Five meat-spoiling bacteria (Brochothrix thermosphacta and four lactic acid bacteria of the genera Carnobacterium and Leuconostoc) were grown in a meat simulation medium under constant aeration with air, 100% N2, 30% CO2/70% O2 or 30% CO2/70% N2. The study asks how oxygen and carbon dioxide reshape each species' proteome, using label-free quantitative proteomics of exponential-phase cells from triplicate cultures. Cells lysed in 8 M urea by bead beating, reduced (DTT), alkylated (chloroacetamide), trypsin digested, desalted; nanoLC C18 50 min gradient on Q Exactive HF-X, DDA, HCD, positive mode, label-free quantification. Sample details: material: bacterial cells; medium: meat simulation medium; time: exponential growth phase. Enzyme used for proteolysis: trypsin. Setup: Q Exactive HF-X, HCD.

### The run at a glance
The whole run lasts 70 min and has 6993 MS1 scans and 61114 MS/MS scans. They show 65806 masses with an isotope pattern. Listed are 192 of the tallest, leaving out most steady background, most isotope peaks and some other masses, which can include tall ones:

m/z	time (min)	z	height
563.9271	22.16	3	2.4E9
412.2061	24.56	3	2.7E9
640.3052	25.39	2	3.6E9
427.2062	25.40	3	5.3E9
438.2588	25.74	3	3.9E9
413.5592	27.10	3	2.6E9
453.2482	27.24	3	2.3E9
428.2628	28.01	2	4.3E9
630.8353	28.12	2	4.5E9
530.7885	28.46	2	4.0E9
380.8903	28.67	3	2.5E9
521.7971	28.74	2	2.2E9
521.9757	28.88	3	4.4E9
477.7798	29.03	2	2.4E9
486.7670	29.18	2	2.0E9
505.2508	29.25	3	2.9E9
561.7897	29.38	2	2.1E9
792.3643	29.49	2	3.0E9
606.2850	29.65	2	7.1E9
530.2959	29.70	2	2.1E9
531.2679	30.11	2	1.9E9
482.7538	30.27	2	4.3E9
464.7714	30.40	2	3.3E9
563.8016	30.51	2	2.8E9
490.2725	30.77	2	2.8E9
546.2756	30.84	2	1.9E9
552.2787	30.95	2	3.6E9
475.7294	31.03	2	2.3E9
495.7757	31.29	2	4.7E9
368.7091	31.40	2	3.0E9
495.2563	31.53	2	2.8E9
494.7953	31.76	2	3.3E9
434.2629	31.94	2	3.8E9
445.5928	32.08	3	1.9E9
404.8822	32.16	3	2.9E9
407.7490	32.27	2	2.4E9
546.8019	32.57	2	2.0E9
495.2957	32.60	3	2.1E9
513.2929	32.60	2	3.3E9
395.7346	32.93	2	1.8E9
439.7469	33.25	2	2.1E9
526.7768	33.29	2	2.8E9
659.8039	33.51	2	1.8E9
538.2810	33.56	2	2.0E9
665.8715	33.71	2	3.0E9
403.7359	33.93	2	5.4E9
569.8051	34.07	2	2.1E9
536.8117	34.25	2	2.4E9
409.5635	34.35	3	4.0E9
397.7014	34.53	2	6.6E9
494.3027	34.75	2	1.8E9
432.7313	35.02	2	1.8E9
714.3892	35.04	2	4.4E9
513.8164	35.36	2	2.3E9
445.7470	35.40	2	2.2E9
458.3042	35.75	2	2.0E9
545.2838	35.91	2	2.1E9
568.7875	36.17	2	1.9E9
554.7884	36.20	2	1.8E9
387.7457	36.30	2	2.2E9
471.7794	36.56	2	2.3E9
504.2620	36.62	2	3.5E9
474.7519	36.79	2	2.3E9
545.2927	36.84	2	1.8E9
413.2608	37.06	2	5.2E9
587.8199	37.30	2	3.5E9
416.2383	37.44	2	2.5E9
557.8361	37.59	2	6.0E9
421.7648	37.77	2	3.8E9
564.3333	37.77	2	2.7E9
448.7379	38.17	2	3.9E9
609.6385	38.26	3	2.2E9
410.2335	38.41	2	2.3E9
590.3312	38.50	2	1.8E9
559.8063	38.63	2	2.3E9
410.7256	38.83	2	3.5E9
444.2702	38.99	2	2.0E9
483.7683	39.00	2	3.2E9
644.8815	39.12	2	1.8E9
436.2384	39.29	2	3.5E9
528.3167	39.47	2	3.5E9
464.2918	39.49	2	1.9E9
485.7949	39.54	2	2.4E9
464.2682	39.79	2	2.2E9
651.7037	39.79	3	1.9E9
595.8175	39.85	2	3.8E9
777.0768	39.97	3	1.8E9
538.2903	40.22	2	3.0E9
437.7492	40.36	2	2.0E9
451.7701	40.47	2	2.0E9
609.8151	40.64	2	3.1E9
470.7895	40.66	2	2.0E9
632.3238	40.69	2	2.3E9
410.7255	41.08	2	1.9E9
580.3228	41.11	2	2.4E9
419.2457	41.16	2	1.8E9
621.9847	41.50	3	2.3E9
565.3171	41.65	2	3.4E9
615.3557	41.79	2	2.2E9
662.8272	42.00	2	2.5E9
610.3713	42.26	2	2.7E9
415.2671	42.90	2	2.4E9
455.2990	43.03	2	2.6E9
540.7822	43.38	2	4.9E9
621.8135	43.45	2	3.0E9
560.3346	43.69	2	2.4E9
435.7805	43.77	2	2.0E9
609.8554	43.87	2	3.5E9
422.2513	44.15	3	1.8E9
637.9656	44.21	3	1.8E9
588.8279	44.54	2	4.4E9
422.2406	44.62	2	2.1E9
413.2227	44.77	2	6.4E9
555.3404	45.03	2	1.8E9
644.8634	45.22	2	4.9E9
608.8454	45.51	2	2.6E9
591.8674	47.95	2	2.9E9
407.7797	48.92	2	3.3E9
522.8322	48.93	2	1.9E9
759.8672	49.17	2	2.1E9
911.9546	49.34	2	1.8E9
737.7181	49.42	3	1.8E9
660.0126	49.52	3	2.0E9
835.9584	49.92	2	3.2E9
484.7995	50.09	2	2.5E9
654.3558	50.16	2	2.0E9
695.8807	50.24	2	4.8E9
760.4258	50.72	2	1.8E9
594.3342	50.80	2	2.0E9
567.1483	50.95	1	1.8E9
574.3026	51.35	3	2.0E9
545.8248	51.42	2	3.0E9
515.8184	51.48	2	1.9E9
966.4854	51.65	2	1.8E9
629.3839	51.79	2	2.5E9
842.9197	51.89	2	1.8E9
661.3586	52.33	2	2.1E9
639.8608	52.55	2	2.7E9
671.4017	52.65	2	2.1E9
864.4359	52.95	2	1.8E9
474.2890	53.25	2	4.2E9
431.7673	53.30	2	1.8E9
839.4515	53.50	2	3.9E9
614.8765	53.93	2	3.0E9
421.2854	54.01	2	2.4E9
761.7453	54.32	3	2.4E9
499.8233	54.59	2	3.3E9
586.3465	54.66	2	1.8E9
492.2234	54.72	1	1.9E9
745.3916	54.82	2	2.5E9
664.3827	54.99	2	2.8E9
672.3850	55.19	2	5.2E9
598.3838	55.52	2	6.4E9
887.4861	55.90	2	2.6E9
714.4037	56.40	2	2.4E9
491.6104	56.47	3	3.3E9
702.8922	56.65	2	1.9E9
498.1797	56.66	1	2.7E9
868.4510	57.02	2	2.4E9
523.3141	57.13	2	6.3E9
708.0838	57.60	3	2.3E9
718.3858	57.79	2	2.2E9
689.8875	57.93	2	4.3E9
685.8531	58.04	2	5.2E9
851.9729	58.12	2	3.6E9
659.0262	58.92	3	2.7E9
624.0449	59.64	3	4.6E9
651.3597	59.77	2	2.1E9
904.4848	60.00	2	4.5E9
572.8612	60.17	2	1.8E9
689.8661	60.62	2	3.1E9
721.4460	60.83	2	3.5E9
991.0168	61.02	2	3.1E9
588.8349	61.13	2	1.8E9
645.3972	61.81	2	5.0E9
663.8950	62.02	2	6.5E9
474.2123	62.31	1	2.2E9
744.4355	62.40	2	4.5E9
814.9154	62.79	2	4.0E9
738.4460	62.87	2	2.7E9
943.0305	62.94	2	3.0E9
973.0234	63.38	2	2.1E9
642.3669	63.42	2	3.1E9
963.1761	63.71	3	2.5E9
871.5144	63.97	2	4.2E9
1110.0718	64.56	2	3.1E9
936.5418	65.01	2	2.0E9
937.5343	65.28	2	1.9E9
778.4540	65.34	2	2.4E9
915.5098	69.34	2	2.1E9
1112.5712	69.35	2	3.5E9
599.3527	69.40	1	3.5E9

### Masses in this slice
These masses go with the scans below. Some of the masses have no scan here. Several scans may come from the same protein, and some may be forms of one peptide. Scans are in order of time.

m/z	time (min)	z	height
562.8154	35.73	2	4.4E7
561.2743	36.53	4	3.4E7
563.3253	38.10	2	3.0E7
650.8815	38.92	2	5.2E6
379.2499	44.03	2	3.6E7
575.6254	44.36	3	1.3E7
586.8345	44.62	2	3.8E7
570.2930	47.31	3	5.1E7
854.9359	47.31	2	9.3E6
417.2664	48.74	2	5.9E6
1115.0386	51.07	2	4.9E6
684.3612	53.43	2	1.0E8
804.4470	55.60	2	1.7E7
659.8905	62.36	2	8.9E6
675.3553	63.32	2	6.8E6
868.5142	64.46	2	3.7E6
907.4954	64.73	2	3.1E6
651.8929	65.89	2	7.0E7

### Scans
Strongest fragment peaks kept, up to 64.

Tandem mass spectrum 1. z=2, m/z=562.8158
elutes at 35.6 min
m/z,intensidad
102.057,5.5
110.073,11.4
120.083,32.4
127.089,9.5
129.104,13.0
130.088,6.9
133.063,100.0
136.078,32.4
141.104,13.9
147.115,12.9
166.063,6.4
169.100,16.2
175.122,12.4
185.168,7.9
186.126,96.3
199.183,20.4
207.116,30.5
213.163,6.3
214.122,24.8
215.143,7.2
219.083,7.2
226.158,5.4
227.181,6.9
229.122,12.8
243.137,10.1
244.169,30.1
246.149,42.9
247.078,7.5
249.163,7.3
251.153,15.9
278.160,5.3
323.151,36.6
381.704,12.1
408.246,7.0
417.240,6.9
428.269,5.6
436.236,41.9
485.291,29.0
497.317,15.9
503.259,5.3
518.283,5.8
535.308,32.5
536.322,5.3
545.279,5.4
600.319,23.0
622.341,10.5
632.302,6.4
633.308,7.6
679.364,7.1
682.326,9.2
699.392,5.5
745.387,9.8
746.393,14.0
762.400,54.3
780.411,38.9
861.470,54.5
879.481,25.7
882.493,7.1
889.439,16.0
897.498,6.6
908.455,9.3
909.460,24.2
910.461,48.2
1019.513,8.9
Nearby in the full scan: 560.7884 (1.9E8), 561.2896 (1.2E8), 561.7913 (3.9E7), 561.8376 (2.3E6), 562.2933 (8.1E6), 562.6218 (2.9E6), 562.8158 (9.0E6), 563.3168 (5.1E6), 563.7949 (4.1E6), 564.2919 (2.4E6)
Fragment ions:
mz,ion
110.073,H immonium
133.063,y1+
185.168,internal-IV-CO
213.163,internal-IV
229.122,y2-NH3+
246.149,y2+
251.153,internal-HI
323.151,b3+
381.704,b8-H2O++
436.236,b4+
518.283,b5-NH3+
535.308,b5+
622.341,b6+
679.364,b7+
762.400,b8-H2O+
780.411,b8+
861.470,b9-H2O+
879.481,b9+
ID: ANHIVSGTVIN [high]

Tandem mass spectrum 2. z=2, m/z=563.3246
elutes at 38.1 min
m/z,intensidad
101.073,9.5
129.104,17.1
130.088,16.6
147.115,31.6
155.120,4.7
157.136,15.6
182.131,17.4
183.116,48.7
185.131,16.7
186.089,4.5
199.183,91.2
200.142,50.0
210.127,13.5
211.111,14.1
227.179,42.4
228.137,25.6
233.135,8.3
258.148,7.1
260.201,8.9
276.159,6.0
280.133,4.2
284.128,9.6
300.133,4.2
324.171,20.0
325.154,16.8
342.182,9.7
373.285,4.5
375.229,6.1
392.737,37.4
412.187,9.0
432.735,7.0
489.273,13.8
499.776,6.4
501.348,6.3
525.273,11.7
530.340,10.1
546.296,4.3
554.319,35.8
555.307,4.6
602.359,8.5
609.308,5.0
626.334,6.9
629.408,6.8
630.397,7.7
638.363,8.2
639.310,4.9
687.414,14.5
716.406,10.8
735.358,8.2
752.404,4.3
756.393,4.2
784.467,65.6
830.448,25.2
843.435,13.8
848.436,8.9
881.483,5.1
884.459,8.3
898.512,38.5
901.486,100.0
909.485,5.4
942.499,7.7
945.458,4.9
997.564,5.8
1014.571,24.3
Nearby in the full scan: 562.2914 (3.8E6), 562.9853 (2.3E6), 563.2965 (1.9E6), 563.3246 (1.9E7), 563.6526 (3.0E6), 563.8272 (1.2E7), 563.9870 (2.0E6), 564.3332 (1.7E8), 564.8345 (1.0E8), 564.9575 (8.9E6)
Fragment ions:
mz,ion
101.073,a1+
129.104,y1-H2O+
130.088,y1-NH3+
147.115,y1+
199.183,internal-LI-CO
200.142,a2+
210.127,b2-H2O+
211.111,b2-NH3+
227.179,internal-LI
228.137,b2+
260.201,y2+
284.128,internal-PGE
324.171,b3-H2O+
325.154,b3-NH3+
342.182,b3+
373.285,y3+
392.737,y7++
412.187,internal-PGEQ
501.348,y4+
525.273,internal-PGEQL
554.319,precursor-H2O++
630.397,y5+
638.363,internal-PGEQLI
687.414,y6+
735.358,b7-H2O+
784.467,y7+
848.436,b8-H2O+
881.483,y8-NH3+
898.512,y8+
ID: QVNPGEQLIK [high]

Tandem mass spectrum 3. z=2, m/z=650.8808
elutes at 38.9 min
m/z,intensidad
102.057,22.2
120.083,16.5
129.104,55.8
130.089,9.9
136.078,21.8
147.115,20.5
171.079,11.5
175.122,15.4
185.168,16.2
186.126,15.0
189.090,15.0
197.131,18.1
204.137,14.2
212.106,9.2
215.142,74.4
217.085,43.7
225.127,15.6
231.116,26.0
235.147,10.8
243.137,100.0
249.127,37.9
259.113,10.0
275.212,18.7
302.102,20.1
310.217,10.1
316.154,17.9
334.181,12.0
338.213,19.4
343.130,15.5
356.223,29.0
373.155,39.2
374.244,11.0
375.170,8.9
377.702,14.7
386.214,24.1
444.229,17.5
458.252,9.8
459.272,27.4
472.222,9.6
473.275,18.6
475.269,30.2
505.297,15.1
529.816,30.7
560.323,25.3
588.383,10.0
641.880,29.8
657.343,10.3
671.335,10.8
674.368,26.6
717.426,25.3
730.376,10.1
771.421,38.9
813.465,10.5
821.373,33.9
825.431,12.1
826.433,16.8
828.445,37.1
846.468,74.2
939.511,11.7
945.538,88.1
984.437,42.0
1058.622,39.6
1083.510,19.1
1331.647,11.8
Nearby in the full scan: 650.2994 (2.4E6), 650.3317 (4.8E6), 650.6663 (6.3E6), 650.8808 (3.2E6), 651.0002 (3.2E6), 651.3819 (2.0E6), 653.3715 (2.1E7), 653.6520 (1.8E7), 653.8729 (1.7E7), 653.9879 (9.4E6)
Fragment ions:
mz,ion
102.057,a1+
129.104,y1-H2O+
130.089,y1-NH3+
147.115,y1+
215.142,a2+
225.127,b2-H2O+
243.137,b2+
275.212,y2+
338.213,b3-H2O+
356.223,b3+
473.275,y8++
529.816,y9++
588.383,y5+
641.880,precursor-H2O++
717.426,y6+
846.468,y7+
945.538,y8+
1058.622,y9+
ID: ELIVEEEAIKK [high]
Probably co-isolated: EFNVKPYNEGPNTGNLR/3 at m/z 650.33, with y1+ 175.122, y4+ 459.272, y5+ 560.323, y6+ 674.368, y7+ 771.421, y8+ 828.445, y12+ 1331.647

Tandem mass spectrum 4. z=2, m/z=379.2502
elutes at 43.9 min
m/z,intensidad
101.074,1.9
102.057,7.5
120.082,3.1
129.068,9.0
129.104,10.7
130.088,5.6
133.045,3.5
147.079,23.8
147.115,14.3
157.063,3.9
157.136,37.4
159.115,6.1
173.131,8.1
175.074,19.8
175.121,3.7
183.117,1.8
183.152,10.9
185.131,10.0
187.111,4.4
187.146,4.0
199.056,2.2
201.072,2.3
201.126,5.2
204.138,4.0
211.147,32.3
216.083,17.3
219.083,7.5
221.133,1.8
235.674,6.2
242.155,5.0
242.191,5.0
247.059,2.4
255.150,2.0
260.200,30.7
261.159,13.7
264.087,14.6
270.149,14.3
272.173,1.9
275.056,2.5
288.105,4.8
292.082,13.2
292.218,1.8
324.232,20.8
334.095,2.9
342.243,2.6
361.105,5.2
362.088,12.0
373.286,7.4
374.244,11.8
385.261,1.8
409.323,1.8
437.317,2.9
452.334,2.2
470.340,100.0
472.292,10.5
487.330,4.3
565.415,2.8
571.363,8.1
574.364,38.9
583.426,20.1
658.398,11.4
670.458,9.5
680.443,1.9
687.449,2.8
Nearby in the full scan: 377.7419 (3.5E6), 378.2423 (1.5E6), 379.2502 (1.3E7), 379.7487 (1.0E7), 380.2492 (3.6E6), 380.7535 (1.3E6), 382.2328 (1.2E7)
Fragment ions:
mz,ion
129.104,y1-H2O+
130.088,y1-NH3+
147.079,a2+
147.115,y1+
157.063,b2-H2O+
175.074,b2+
235.674,y4++
242.191,y2-H2O+
260.200,y2+
270.149,b3-H2O+
292.218,y5++
324.232,internal-IPL
373.286,y3+
437.317,internal-IPLL
470.340,y4+
583.426,y5+
670.458,y6+
ID: SSIPLLK [fairly high]

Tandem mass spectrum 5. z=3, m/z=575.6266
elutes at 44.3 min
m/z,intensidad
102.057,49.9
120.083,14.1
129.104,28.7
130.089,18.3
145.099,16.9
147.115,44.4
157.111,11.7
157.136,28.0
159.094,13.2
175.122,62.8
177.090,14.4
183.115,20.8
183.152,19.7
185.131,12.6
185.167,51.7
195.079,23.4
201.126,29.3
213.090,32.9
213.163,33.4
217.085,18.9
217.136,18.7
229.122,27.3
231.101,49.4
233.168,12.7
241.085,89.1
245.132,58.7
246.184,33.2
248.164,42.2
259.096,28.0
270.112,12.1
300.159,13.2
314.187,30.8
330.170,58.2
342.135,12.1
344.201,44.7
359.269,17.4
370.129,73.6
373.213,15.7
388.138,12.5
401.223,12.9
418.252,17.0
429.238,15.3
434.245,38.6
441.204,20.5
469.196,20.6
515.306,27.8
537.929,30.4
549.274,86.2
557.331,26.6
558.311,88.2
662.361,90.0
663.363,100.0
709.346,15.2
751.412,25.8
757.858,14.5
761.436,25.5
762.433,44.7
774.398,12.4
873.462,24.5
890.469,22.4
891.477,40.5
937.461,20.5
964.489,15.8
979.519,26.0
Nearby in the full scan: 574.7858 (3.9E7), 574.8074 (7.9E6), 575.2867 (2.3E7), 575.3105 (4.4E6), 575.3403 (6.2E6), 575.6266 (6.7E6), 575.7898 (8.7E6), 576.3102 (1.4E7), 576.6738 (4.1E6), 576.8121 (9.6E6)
Fragment ions:
mz,ion
130.089,y1-NH3+
147.115,y1+
183.152,a2+
373.213,y3+
757.858,y12++
ID: LPLDC(cam)HLM(ox)IENPEK [low]

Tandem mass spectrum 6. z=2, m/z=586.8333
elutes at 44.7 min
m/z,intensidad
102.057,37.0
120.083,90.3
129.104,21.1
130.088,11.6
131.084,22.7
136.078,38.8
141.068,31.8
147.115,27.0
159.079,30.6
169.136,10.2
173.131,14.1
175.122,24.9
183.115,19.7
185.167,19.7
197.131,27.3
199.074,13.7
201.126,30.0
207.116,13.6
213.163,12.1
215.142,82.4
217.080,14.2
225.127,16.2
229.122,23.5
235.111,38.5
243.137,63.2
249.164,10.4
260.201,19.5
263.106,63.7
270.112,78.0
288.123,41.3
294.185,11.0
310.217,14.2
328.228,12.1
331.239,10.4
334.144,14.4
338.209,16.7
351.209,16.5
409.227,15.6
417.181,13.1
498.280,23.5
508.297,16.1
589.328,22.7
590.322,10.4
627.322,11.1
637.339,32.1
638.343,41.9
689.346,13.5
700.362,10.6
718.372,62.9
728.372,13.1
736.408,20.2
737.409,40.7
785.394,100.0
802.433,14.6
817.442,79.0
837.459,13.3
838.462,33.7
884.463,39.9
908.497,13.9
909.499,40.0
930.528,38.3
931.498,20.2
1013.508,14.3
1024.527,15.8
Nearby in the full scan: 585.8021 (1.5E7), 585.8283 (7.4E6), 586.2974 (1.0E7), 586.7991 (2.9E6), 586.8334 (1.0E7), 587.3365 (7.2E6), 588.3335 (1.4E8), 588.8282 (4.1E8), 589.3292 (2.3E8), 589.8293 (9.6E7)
Relative to scan 3, this peptide measures about 128.10 Da lighter. Shared peaks include that scan's b2+ and y1+. Shifted by that mass, divided by the ion's charge: that scan's y6+ to 589.328 (y5+ here), y7+ to 718.372 (y6+ here), y8+ to 817.442 (y7+ here), y8++ to 409.227 (y7++ here), y9+ to 930.528 (y8+ here).
Fragment ions:
mz,ion
102.057,a1+
129.104,y1-H2O+
130.088,y1-NH3+
147.115,y1+
215.142,a2+
225.127,b2-H2O+
243.137,b2+
260.201,y2+
328.228,a3+
331.239,y3+
338.209,b3-H2O+
409.227,y7++
589.328,y5+
700.362,y6-H2O+
718.372,y6+
817.442,y7+
930.528,y8+
ID: ELIVEEEAIK [high]
Probably co-isolated: ASEVGTEFGFK/2 at m/z 586.29, with b2+ 159.079, b3+ 288.123, y2+ 294.185, y3+ 351.209, y4+ 498.280, y5+ 627.322, y6+ 728.372, y7+ 785.394, y8+ 884.463, y9+ 1013.508

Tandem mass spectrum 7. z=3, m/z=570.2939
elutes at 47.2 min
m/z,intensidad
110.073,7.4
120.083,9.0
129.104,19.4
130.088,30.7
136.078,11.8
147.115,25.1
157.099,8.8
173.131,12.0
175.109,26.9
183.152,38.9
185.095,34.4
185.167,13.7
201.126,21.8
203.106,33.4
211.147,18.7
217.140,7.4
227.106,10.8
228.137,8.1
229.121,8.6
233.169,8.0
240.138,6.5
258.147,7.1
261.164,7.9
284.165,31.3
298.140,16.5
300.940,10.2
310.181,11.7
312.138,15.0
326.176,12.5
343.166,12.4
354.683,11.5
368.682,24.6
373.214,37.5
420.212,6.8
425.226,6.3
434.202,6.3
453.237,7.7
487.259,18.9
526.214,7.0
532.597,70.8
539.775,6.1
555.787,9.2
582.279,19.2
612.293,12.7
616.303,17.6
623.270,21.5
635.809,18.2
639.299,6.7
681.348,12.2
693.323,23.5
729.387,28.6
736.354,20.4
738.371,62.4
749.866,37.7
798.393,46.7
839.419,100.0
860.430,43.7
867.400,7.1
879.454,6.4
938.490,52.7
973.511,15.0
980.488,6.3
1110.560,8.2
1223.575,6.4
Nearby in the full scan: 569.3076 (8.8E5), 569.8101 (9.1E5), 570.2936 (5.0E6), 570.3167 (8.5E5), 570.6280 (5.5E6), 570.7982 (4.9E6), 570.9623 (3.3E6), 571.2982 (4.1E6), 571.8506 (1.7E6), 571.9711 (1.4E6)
Fragment ions:
mz,ion
110.073,H immonium
129.104,y1-H2O+
130.088,y1-NH3+
147.115,y1+
183.152,a2+
211.147,b2+
258.147,y2-H2O+
326.176,internal-PLD
368.682,b6++
373.214,y3+
425.226,b7++
487.259,y4+
526.214,internal-LDC(cam)H
532.597,y13+++
555.787,y9++
616.303,y5+
623.270,internal-PLDC(cam)H
635.809,y10++
693.323,y11++
729.387,y6+
736.354,b6+
749.866,y12++
798.393,y13++
860.430,y7+
973.511,y8+
980.488,b8+
ID: LPLDC(cam)HLMIENPEK [high]

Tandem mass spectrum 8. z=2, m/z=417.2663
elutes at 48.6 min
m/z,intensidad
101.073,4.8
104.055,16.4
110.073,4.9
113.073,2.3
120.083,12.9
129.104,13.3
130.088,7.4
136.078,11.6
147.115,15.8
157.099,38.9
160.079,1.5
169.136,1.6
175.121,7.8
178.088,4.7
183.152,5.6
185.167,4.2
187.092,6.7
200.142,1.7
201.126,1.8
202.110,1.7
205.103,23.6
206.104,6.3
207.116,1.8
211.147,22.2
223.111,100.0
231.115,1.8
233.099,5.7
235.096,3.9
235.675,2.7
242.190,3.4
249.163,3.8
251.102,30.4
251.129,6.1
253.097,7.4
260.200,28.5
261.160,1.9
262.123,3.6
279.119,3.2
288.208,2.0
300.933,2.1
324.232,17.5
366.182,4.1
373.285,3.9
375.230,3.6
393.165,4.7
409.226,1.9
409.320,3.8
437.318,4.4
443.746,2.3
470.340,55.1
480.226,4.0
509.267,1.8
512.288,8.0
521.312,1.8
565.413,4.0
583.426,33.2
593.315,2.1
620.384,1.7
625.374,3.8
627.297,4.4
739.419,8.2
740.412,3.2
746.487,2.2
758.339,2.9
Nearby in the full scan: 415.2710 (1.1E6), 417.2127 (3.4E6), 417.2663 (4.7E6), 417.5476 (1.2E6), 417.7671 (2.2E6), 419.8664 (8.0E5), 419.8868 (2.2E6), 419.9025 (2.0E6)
Fragment ions:
mz,ion
129.104,y1-H2O+
130.088,y1-NH3+
136.078,Y immonium
147.115,y1+
183.152,internal-IP-CO
211.147,internal-IP
223.111,a2+
233.099,b2-H2O+
235.675,y4++
242.190,y2-H2O+
251.102,b2+
260.200,y2+
324.232,internal-IPL
373.285,y3+
437.318,internal-IPLI
470.340,y4+
583.426,y5+
746.487,y6+
ID: SYIPLIK [low] or SYIPIIK [low]
Leucine and isoleucine cannot be told apart here.

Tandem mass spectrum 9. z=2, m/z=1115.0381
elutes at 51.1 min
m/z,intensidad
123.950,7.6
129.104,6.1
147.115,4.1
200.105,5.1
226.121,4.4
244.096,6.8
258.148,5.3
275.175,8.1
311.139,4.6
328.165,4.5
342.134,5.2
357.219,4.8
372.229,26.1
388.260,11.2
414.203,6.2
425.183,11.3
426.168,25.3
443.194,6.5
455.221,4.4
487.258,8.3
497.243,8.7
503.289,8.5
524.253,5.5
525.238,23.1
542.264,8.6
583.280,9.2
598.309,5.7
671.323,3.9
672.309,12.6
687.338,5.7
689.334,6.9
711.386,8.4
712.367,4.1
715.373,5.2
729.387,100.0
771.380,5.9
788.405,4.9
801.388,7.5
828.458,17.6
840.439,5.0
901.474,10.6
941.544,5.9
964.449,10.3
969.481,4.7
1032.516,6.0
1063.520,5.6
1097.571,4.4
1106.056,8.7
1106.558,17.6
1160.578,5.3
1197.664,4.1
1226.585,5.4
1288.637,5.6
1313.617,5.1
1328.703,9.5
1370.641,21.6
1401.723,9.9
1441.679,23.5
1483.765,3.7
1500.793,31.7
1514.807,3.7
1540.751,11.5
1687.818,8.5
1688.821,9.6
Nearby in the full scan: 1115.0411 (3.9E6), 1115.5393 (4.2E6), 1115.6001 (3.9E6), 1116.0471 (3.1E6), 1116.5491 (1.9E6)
Fragment ions:
mz,ion
129.104,y1-H2O+
147.115,y1+
200.105,b2+
226.121,internal-PQ
244.096,internal-GAD
258.148,y2-NH3+
275.175,y2+
311.139,b4-NH3+
328.165,b4+
342.134,internal-EDP
372.229,y3+
425.183,b5-H2O+
426.168,b5-NH3+
443.194,b5+
487.258,y4+
524.253,b6-H2O+
525.238,b6-NH3+
542.264,b6+
671.323,b7-H2O+
672.309,b7-NH3+
687.338,y6+
689.334,b7+
771.380,b8-NH3+
788.405,b8+
801.388,y7+
964.449,y8+
1063.520,y9+
1226.585,y10+
1313.617,y11+
1370.641,y12+
1441.679,y13+
1540.751,y14+
1687.818,y15+
1688.821,y15+ M+1
ID: QAGADVFVAGSYVYNAEDPQK [high]

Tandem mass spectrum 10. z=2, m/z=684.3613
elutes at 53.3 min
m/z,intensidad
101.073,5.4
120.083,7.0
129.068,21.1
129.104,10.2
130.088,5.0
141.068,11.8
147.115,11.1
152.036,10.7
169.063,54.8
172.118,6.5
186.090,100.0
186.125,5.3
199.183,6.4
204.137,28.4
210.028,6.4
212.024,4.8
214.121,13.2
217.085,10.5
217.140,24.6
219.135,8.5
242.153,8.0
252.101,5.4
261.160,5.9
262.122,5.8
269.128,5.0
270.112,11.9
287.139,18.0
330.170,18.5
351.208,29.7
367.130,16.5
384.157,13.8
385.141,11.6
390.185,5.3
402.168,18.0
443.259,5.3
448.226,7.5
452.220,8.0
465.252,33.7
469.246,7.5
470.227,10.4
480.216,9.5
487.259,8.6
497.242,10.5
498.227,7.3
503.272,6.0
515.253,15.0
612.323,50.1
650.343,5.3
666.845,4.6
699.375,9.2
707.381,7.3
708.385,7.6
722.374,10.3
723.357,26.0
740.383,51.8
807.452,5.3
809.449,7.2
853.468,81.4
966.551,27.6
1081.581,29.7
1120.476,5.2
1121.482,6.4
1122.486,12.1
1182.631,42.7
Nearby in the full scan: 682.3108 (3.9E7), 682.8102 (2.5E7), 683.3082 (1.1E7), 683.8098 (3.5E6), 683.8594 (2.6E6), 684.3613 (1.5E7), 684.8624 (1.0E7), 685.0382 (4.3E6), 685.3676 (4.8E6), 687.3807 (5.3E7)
Fragment ions:
mz,ion
101.073,Q immonium
120.083,F immonium
129.104,y1-H2O+
130.088,y1-NH3+
147.115,y1+
169.063,b2-NH3+
186.090,b2+
186.125,y2-H2O+
204.137,y2+
217.085,internal-TD
242.153,internal-IQ
262.122,internal-FN
269.128,b3-H2O+
270.112,b3-NH3+
287.139,b3+
330.170,internal-TDI
351.208,y3+
384.157,b4-H2O+
385.141,b4-NH3+
390.185,internal-QFN
402.168,b4+
443.259,internal-TDII
448.226,y4-NH3+
465.252,y4+
487.259,a5+
497.242,b5-H2O+
498.227,b5-NH3+
503.272,internal-IQFN
515.253,b5+
612.323,y5+
723.357,y6-NH3+
740.383,y6+
853.468,y7+
966.551,y8+
1081.581,y9+
1182.631,y10+
ID: GQTDIIQFNFGK [high]

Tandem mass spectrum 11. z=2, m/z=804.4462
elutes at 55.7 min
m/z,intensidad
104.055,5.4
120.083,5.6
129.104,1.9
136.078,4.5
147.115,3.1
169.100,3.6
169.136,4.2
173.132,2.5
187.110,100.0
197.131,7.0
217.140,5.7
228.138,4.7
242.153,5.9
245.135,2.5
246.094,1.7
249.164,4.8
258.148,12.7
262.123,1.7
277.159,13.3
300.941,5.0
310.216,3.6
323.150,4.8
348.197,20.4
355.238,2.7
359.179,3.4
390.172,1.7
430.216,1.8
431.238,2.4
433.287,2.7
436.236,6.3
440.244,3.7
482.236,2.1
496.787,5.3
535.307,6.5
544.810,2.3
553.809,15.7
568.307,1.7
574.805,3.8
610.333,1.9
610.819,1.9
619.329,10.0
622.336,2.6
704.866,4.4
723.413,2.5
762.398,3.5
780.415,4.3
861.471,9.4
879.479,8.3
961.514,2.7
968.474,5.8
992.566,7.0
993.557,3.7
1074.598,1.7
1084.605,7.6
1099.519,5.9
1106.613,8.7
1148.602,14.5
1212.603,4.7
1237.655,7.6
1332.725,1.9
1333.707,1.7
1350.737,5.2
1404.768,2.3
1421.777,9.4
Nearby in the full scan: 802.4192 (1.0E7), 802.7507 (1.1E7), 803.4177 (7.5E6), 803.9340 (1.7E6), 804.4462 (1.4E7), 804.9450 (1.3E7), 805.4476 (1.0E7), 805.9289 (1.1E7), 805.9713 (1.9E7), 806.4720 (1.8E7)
Compared with scan 1, the neutral mass is about 483.26 Da heavier. The peaks in common include scan 1's b3+, b4+, b5+, b6+, b8+ and b9+.
Fragment ions:
mz,ion
104.055,M immonium
169.100,y2-H2O+
187.110,y2+
217.140,internal-ML-CO
228.138,internal-IN
245.135,internal-ML
246.094,internal-NM
258.148,y3+
323.150,b3+
359.179,internal-INM
430.216,internal-NMLA
431.238,b9-H2O++
436.236,b4+
440.244,b9++
496.787,b10++
535.307,b5+
553.809,b11++
610.819,b12-NH3++
619.329,b12++
622.336,b6+
762.398,b8-H2O+
780.415,b8+
861.471,b9-H2O+
879.479,b9+
992.566,b10+
1106.613,b11+
1237.655,b12+
1332.725,b13-H2O+
1333.707,b13-NH3+
1350.737,b13+
1421.777,b14+
ID: ANHIVSGTVINMLAPA [high]

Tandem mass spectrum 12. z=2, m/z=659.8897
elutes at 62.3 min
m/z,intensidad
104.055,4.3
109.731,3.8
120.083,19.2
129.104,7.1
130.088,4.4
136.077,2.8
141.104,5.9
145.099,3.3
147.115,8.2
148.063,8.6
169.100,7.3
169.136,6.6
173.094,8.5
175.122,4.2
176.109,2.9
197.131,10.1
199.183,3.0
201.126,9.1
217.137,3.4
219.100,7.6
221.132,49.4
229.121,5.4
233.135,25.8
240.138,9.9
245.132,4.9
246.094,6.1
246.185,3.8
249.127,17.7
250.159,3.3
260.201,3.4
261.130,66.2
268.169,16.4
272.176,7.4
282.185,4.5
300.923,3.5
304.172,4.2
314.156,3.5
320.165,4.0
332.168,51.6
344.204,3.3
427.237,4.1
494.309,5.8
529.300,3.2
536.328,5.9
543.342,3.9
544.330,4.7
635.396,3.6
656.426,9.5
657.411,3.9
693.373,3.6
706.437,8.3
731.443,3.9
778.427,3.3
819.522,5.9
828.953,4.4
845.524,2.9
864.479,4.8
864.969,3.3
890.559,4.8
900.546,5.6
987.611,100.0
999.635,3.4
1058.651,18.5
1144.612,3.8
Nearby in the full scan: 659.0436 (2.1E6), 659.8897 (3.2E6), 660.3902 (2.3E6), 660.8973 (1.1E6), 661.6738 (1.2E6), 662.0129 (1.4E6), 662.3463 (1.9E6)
Fragment ions:
mz,ion
104.055,M immonium
120.083,F immonium
141.104,internal-AP-CO
169.100,internal-AP
175.122,y1+
197.131,b2-CH4SO+
233.135,a2+
240.138,internal-APA
261.130,b2+
268.169,b3-CH4SO+
282.185,internal-LAP
304.172,a3+
314.156,b3-H2O+
332.168,b3+
494.309,y9++
536.328,y4+
635.396,y5+
706.437,y6+
819.522,y7+
890.559,y8+
987.611,y9+
1058.651,y10+
ID: M(ox)LAPALAVFLTR [high]

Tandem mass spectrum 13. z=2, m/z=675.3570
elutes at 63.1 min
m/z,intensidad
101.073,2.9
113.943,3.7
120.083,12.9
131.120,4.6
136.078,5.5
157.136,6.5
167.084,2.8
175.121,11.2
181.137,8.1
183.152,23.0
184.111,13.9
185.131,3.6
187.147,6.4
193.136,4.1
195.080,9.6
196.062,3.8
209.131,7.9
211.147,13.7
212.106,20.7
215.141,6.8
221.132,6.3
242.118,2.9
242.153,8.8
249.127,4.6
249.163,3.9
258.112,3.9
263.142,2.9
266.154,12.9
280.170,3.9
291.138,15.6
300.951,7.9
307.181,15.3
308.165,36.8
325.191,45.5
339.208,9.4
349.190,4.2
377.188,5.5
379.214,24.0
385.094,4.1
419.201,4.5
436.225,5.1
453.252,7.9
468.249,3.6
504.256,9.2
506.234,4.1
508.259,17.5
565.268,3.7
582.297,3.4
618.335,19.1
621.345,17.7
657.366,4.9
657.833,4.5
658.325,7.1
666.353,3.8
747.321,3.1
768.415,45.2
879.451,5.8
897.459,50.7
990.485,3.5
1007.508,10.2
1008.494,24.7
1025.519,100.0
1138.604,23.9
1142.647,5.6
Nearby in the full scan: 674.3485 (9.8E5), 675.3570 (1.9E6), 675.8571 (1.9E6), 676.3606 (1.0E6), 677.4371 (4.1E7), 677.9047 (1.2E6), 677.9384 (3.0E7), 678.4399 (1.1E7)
Fragment ions:
mz,ion
101.073,Q immonium
120.083,F immonium
175.121,y1+
183.152,internal-PI-CO
184.111,a2+
195.080,b2-NH3+
211.147,internal-PI
212.106,b2+
242.153,internal-IQ
258.112,internal-QE
307.181,b3-H2O+
308.165,b3-NH3+
325.191,b3+
339.208,internal-PIQ
379.214,y3+
436.225,b4-NH3+
453.252,b4+
468.249,internal-PIQE
504.256,y8-H2O++
508.259,y4+
565.268,b5-NH3+
582.297,b5+
618.335,y10++
621.345,y5+
666.353,precursor-H2O++
768.415,y6+
879.451,y7-H2O+
897.459,y7+
1007.508,y8-H2O+
1008.494,y8-NH3+
1025.519,y8+
1138.604,y9+
ID: NPIQEFIEGFR [high]

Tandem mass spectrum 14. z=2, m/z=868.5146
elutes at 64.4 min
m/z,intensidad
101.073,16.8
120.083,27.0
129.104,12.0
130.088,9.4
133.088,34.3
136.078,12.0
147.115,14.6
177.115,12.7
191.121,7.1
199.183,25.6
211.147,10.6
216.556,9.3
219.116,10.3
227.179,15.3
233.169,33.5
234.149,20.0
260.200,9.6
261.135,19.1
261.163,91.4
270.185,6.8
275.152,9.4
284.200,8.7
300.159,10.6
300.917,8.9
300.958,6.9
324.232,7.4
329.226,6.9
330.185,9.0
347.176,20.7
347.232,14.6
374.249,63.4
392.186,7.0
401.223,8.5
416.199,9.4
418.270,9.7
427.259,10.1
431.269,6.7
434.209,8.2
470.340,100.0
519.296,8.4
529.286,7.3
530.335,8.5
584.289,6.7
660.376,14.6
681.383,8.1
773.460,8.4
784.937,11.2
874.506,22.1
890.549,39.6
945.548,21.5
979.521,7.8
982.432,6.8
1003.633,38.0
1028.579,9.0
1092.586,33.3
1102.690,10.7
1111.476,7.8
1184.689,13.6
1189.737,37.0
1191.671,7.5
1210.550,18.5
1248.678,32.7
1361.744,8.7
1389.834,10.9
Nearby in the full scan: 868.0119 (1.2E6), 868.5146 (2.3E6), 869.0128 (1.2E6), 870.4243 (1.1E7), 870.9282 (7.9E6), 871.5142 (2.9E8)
Fragment ions:
mz,ion
101.073,Q immonium
120.083,F immonium
129.104,y1-H2O+
130.088,y1-NH3+
136.078,Y immonium
147.115,y1+
191.121,a2+
219.116,b2+
260.200,y2+
270.185,internal-VIG
324.232,internal-IPL
347.176,b3+
416.199,b4-H2O+
434.209,b4+
470.340,y4+
529.286,b5-H2O+
890.549,y8+
1003.633,y9+
1189.737,y11+
1248.678,b12-H2O+
ID: FAQSLSVIGSYIPLIK [low] or FAQSLSVIGSYIPIIK [low]
Leucine and isoleucine cannot be told apart here.

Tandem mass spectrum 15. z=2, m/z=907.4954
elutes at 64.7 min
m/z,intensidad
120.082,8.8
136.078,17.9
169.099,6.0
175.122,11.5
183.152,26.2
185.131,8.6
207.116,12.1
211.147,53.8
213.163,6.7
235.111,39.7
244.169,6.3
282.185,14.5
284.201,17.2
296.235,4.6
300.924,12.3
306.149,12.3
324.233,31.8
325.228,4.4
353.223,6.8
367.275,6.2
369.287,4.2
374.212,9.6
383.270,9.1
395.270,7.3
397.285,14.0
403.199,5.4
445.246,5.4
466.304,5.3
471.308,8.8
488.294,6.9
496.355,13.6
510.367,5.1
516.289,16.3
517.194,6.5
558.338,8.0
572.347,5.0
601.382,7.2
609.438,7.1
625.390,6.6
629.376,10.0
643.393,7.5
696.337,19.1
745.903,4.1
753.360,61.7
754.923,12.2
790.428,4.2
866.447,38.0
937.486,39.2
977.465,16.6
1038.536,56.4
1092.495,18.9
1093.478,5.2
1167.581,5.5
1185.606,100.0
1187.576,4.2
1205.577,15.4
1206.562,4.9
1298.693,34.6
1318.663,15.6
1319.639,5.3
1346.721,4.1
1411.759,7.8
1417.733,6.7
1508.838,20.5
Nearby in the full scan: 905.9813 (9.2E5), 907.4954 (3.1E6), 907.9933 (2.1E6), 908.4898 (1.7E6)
Fragment ions:
mz,ion
120.082,F immonium
136.078,Y immonium
169.099,internal-AP
175.122,y1+
183.152,internal-PL-CO
185.131,internal-AL
207.116,a2+
211.147,internal-PL
235.111,b2+
282.185,internal-APL
306.149,b3+
324.233,internal-PLI
353.223,internal-AAPL
395.270,internal-APLI
403.199,b4+
488.294,a5+
516.289,b5+
601.382,a6+
629.376,b6+
643.393,internal-PLIFTA
696.337,y6+
753.360,y7+
754.923,y14++
866.447,y8+
937.486,y9+
1038.536,y10+
1185.606,y11+
1298.693,y12+
1508.838,y14+
ID: YAAPLIFTALGGTFSER [high]

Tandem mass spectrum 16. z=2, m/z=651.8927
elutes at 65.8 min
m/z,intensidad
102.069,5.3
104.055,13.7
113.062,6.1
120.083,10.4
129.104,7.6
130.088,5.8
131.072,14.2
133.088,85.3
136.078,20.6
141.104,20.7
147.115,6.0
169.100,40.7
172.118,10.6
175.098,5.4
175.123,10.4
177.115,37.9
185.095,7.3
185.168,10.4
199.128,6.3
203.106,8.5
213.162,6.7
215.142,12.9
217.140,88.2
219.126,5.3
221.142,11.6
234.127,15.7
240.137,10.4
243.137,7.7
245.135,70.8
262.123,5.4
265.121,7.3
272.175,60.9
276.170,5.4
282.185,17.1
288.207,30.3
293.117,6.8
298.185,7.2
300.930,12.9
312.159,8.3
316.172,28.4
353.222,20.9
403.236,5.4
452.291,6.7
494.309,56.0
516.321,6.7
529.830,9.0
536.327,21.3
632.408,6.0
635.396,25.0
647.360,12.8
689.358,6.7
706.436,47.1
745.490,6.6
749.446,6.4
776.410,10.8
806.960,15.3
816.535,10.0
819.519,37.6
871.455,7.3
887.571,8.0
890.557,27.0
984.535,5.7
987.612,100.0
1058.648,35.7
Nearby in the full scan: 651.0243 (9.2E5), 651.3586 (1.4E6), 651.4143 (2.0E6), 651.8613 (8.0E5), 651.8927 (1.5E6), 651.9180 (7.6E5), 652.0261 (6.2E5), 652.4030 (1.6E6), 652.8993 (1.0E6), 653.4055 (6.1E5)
Compared with scan 12, this peptide measures about 15.99 Da lighter. Recurring here: scan 12's y4+, y5+, y6+, y7+, y8+, y9+, y9++ and y10+. Moved by the same mass: that scan's b2+ to 245.135, b3+ to 316.172.
Fragment ions:
mz,ion
104.055,M immonium
120.083,F immonium
141.104,internal-AP-CO
169.100,internal-AP
175.123,y1+
215.142,internal-LT
217.140,a2+
240.137,internal-APA
245.135,b2+
276.170,y2+
282.185,internal-LAP
316.172,b3+
353.222,internal-LAPA
452.291,internal-PALAV
494.309,y9++
529.830,y10++
536.327,y4+
635.396,y5+
706.436,y6+
749.446,b8-H2O+
819.519,y7+
890.557,y8+
987.612,y9+
1058.648,y10+
ID: MLAPALAVFLTR [high]

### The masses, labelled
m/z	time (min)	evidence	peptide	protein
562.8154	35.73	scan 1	ANHIVSGTVIN	ABC transporter permease (A0A2R8A252)
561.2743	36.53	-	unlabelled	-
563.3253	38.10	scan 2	QVNPGEQLIK	dacA
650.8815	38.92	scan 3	ELIVEEEAIKK	dacA
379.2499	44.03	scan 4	SSIPLLK	ABC transporter permease (A0A2R8A252)
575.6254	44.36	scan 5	LPLDC(cam)HLM(ox)IENPEK (uncertain)	rpe, if the peptide is right
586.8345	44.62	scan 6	ELIVEEEAIK	dacA
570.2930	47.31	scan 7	LPLDC(cam)HLMIENPEK	rpe
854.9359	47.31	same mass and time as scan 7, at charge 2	LPLDC(cam)HLMIENPEK	rpe
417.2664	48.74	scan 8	SYIPLIK (I or L uncertain)	ABC transporter permease (A0A2R8A252)
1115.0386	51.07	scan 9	QAGADVFVAGSYVYNAEDPQK	rpe
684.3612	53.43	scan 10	GQTDIIQFNFGK	ABC transporter permease (A0A2R8A252)
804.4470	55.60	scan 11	ANHIVSGTVINMLAPA	ABC transporter permease (A0A2R8A252)
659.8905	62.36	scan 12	M(ox)LAPALAVFLTR	ABC transporter permease (A0A2R8A252)
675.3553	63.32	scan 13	NPIQEFIEGFR	dacA
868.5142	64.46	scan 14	FAQSLSVIGSYIPLIK (I or L uncertain)	ABC transporter permease (A0A2R8A252)
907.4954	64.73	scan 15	YAAPLIFTALGGTFSER	ABC transporter permease (A0A2R8A252)
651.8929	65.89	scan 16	MLAPALAVFLTR	ABC transporter permease (A0A2R8A252)

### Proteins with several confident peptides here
- Scans 1, 4, 8, 10, 11, 12, 14, 15 and 16: 8 peptides of ABC transporter permease (CKN69_12500, A0A2R8A252). These scans cover residues 17-33, 95-117, 124-142 and 264-279 of its 319 residues.
- Scans 2, 3, 6 and 13: 4 peptides of Diadenylate cyclase (dacA, A0A2R7ZWJ5). These scans cover residues 106-115 and 253-274 of its 279 residues.
- Scans 7 and 9: 2 peptides of Ribulose-phosphate 3-epimerase (rpe, A0A2R8A0M6). These scans cover residues 59-72 and 186-206 of its 217 residues. Scan 5 may belong here too.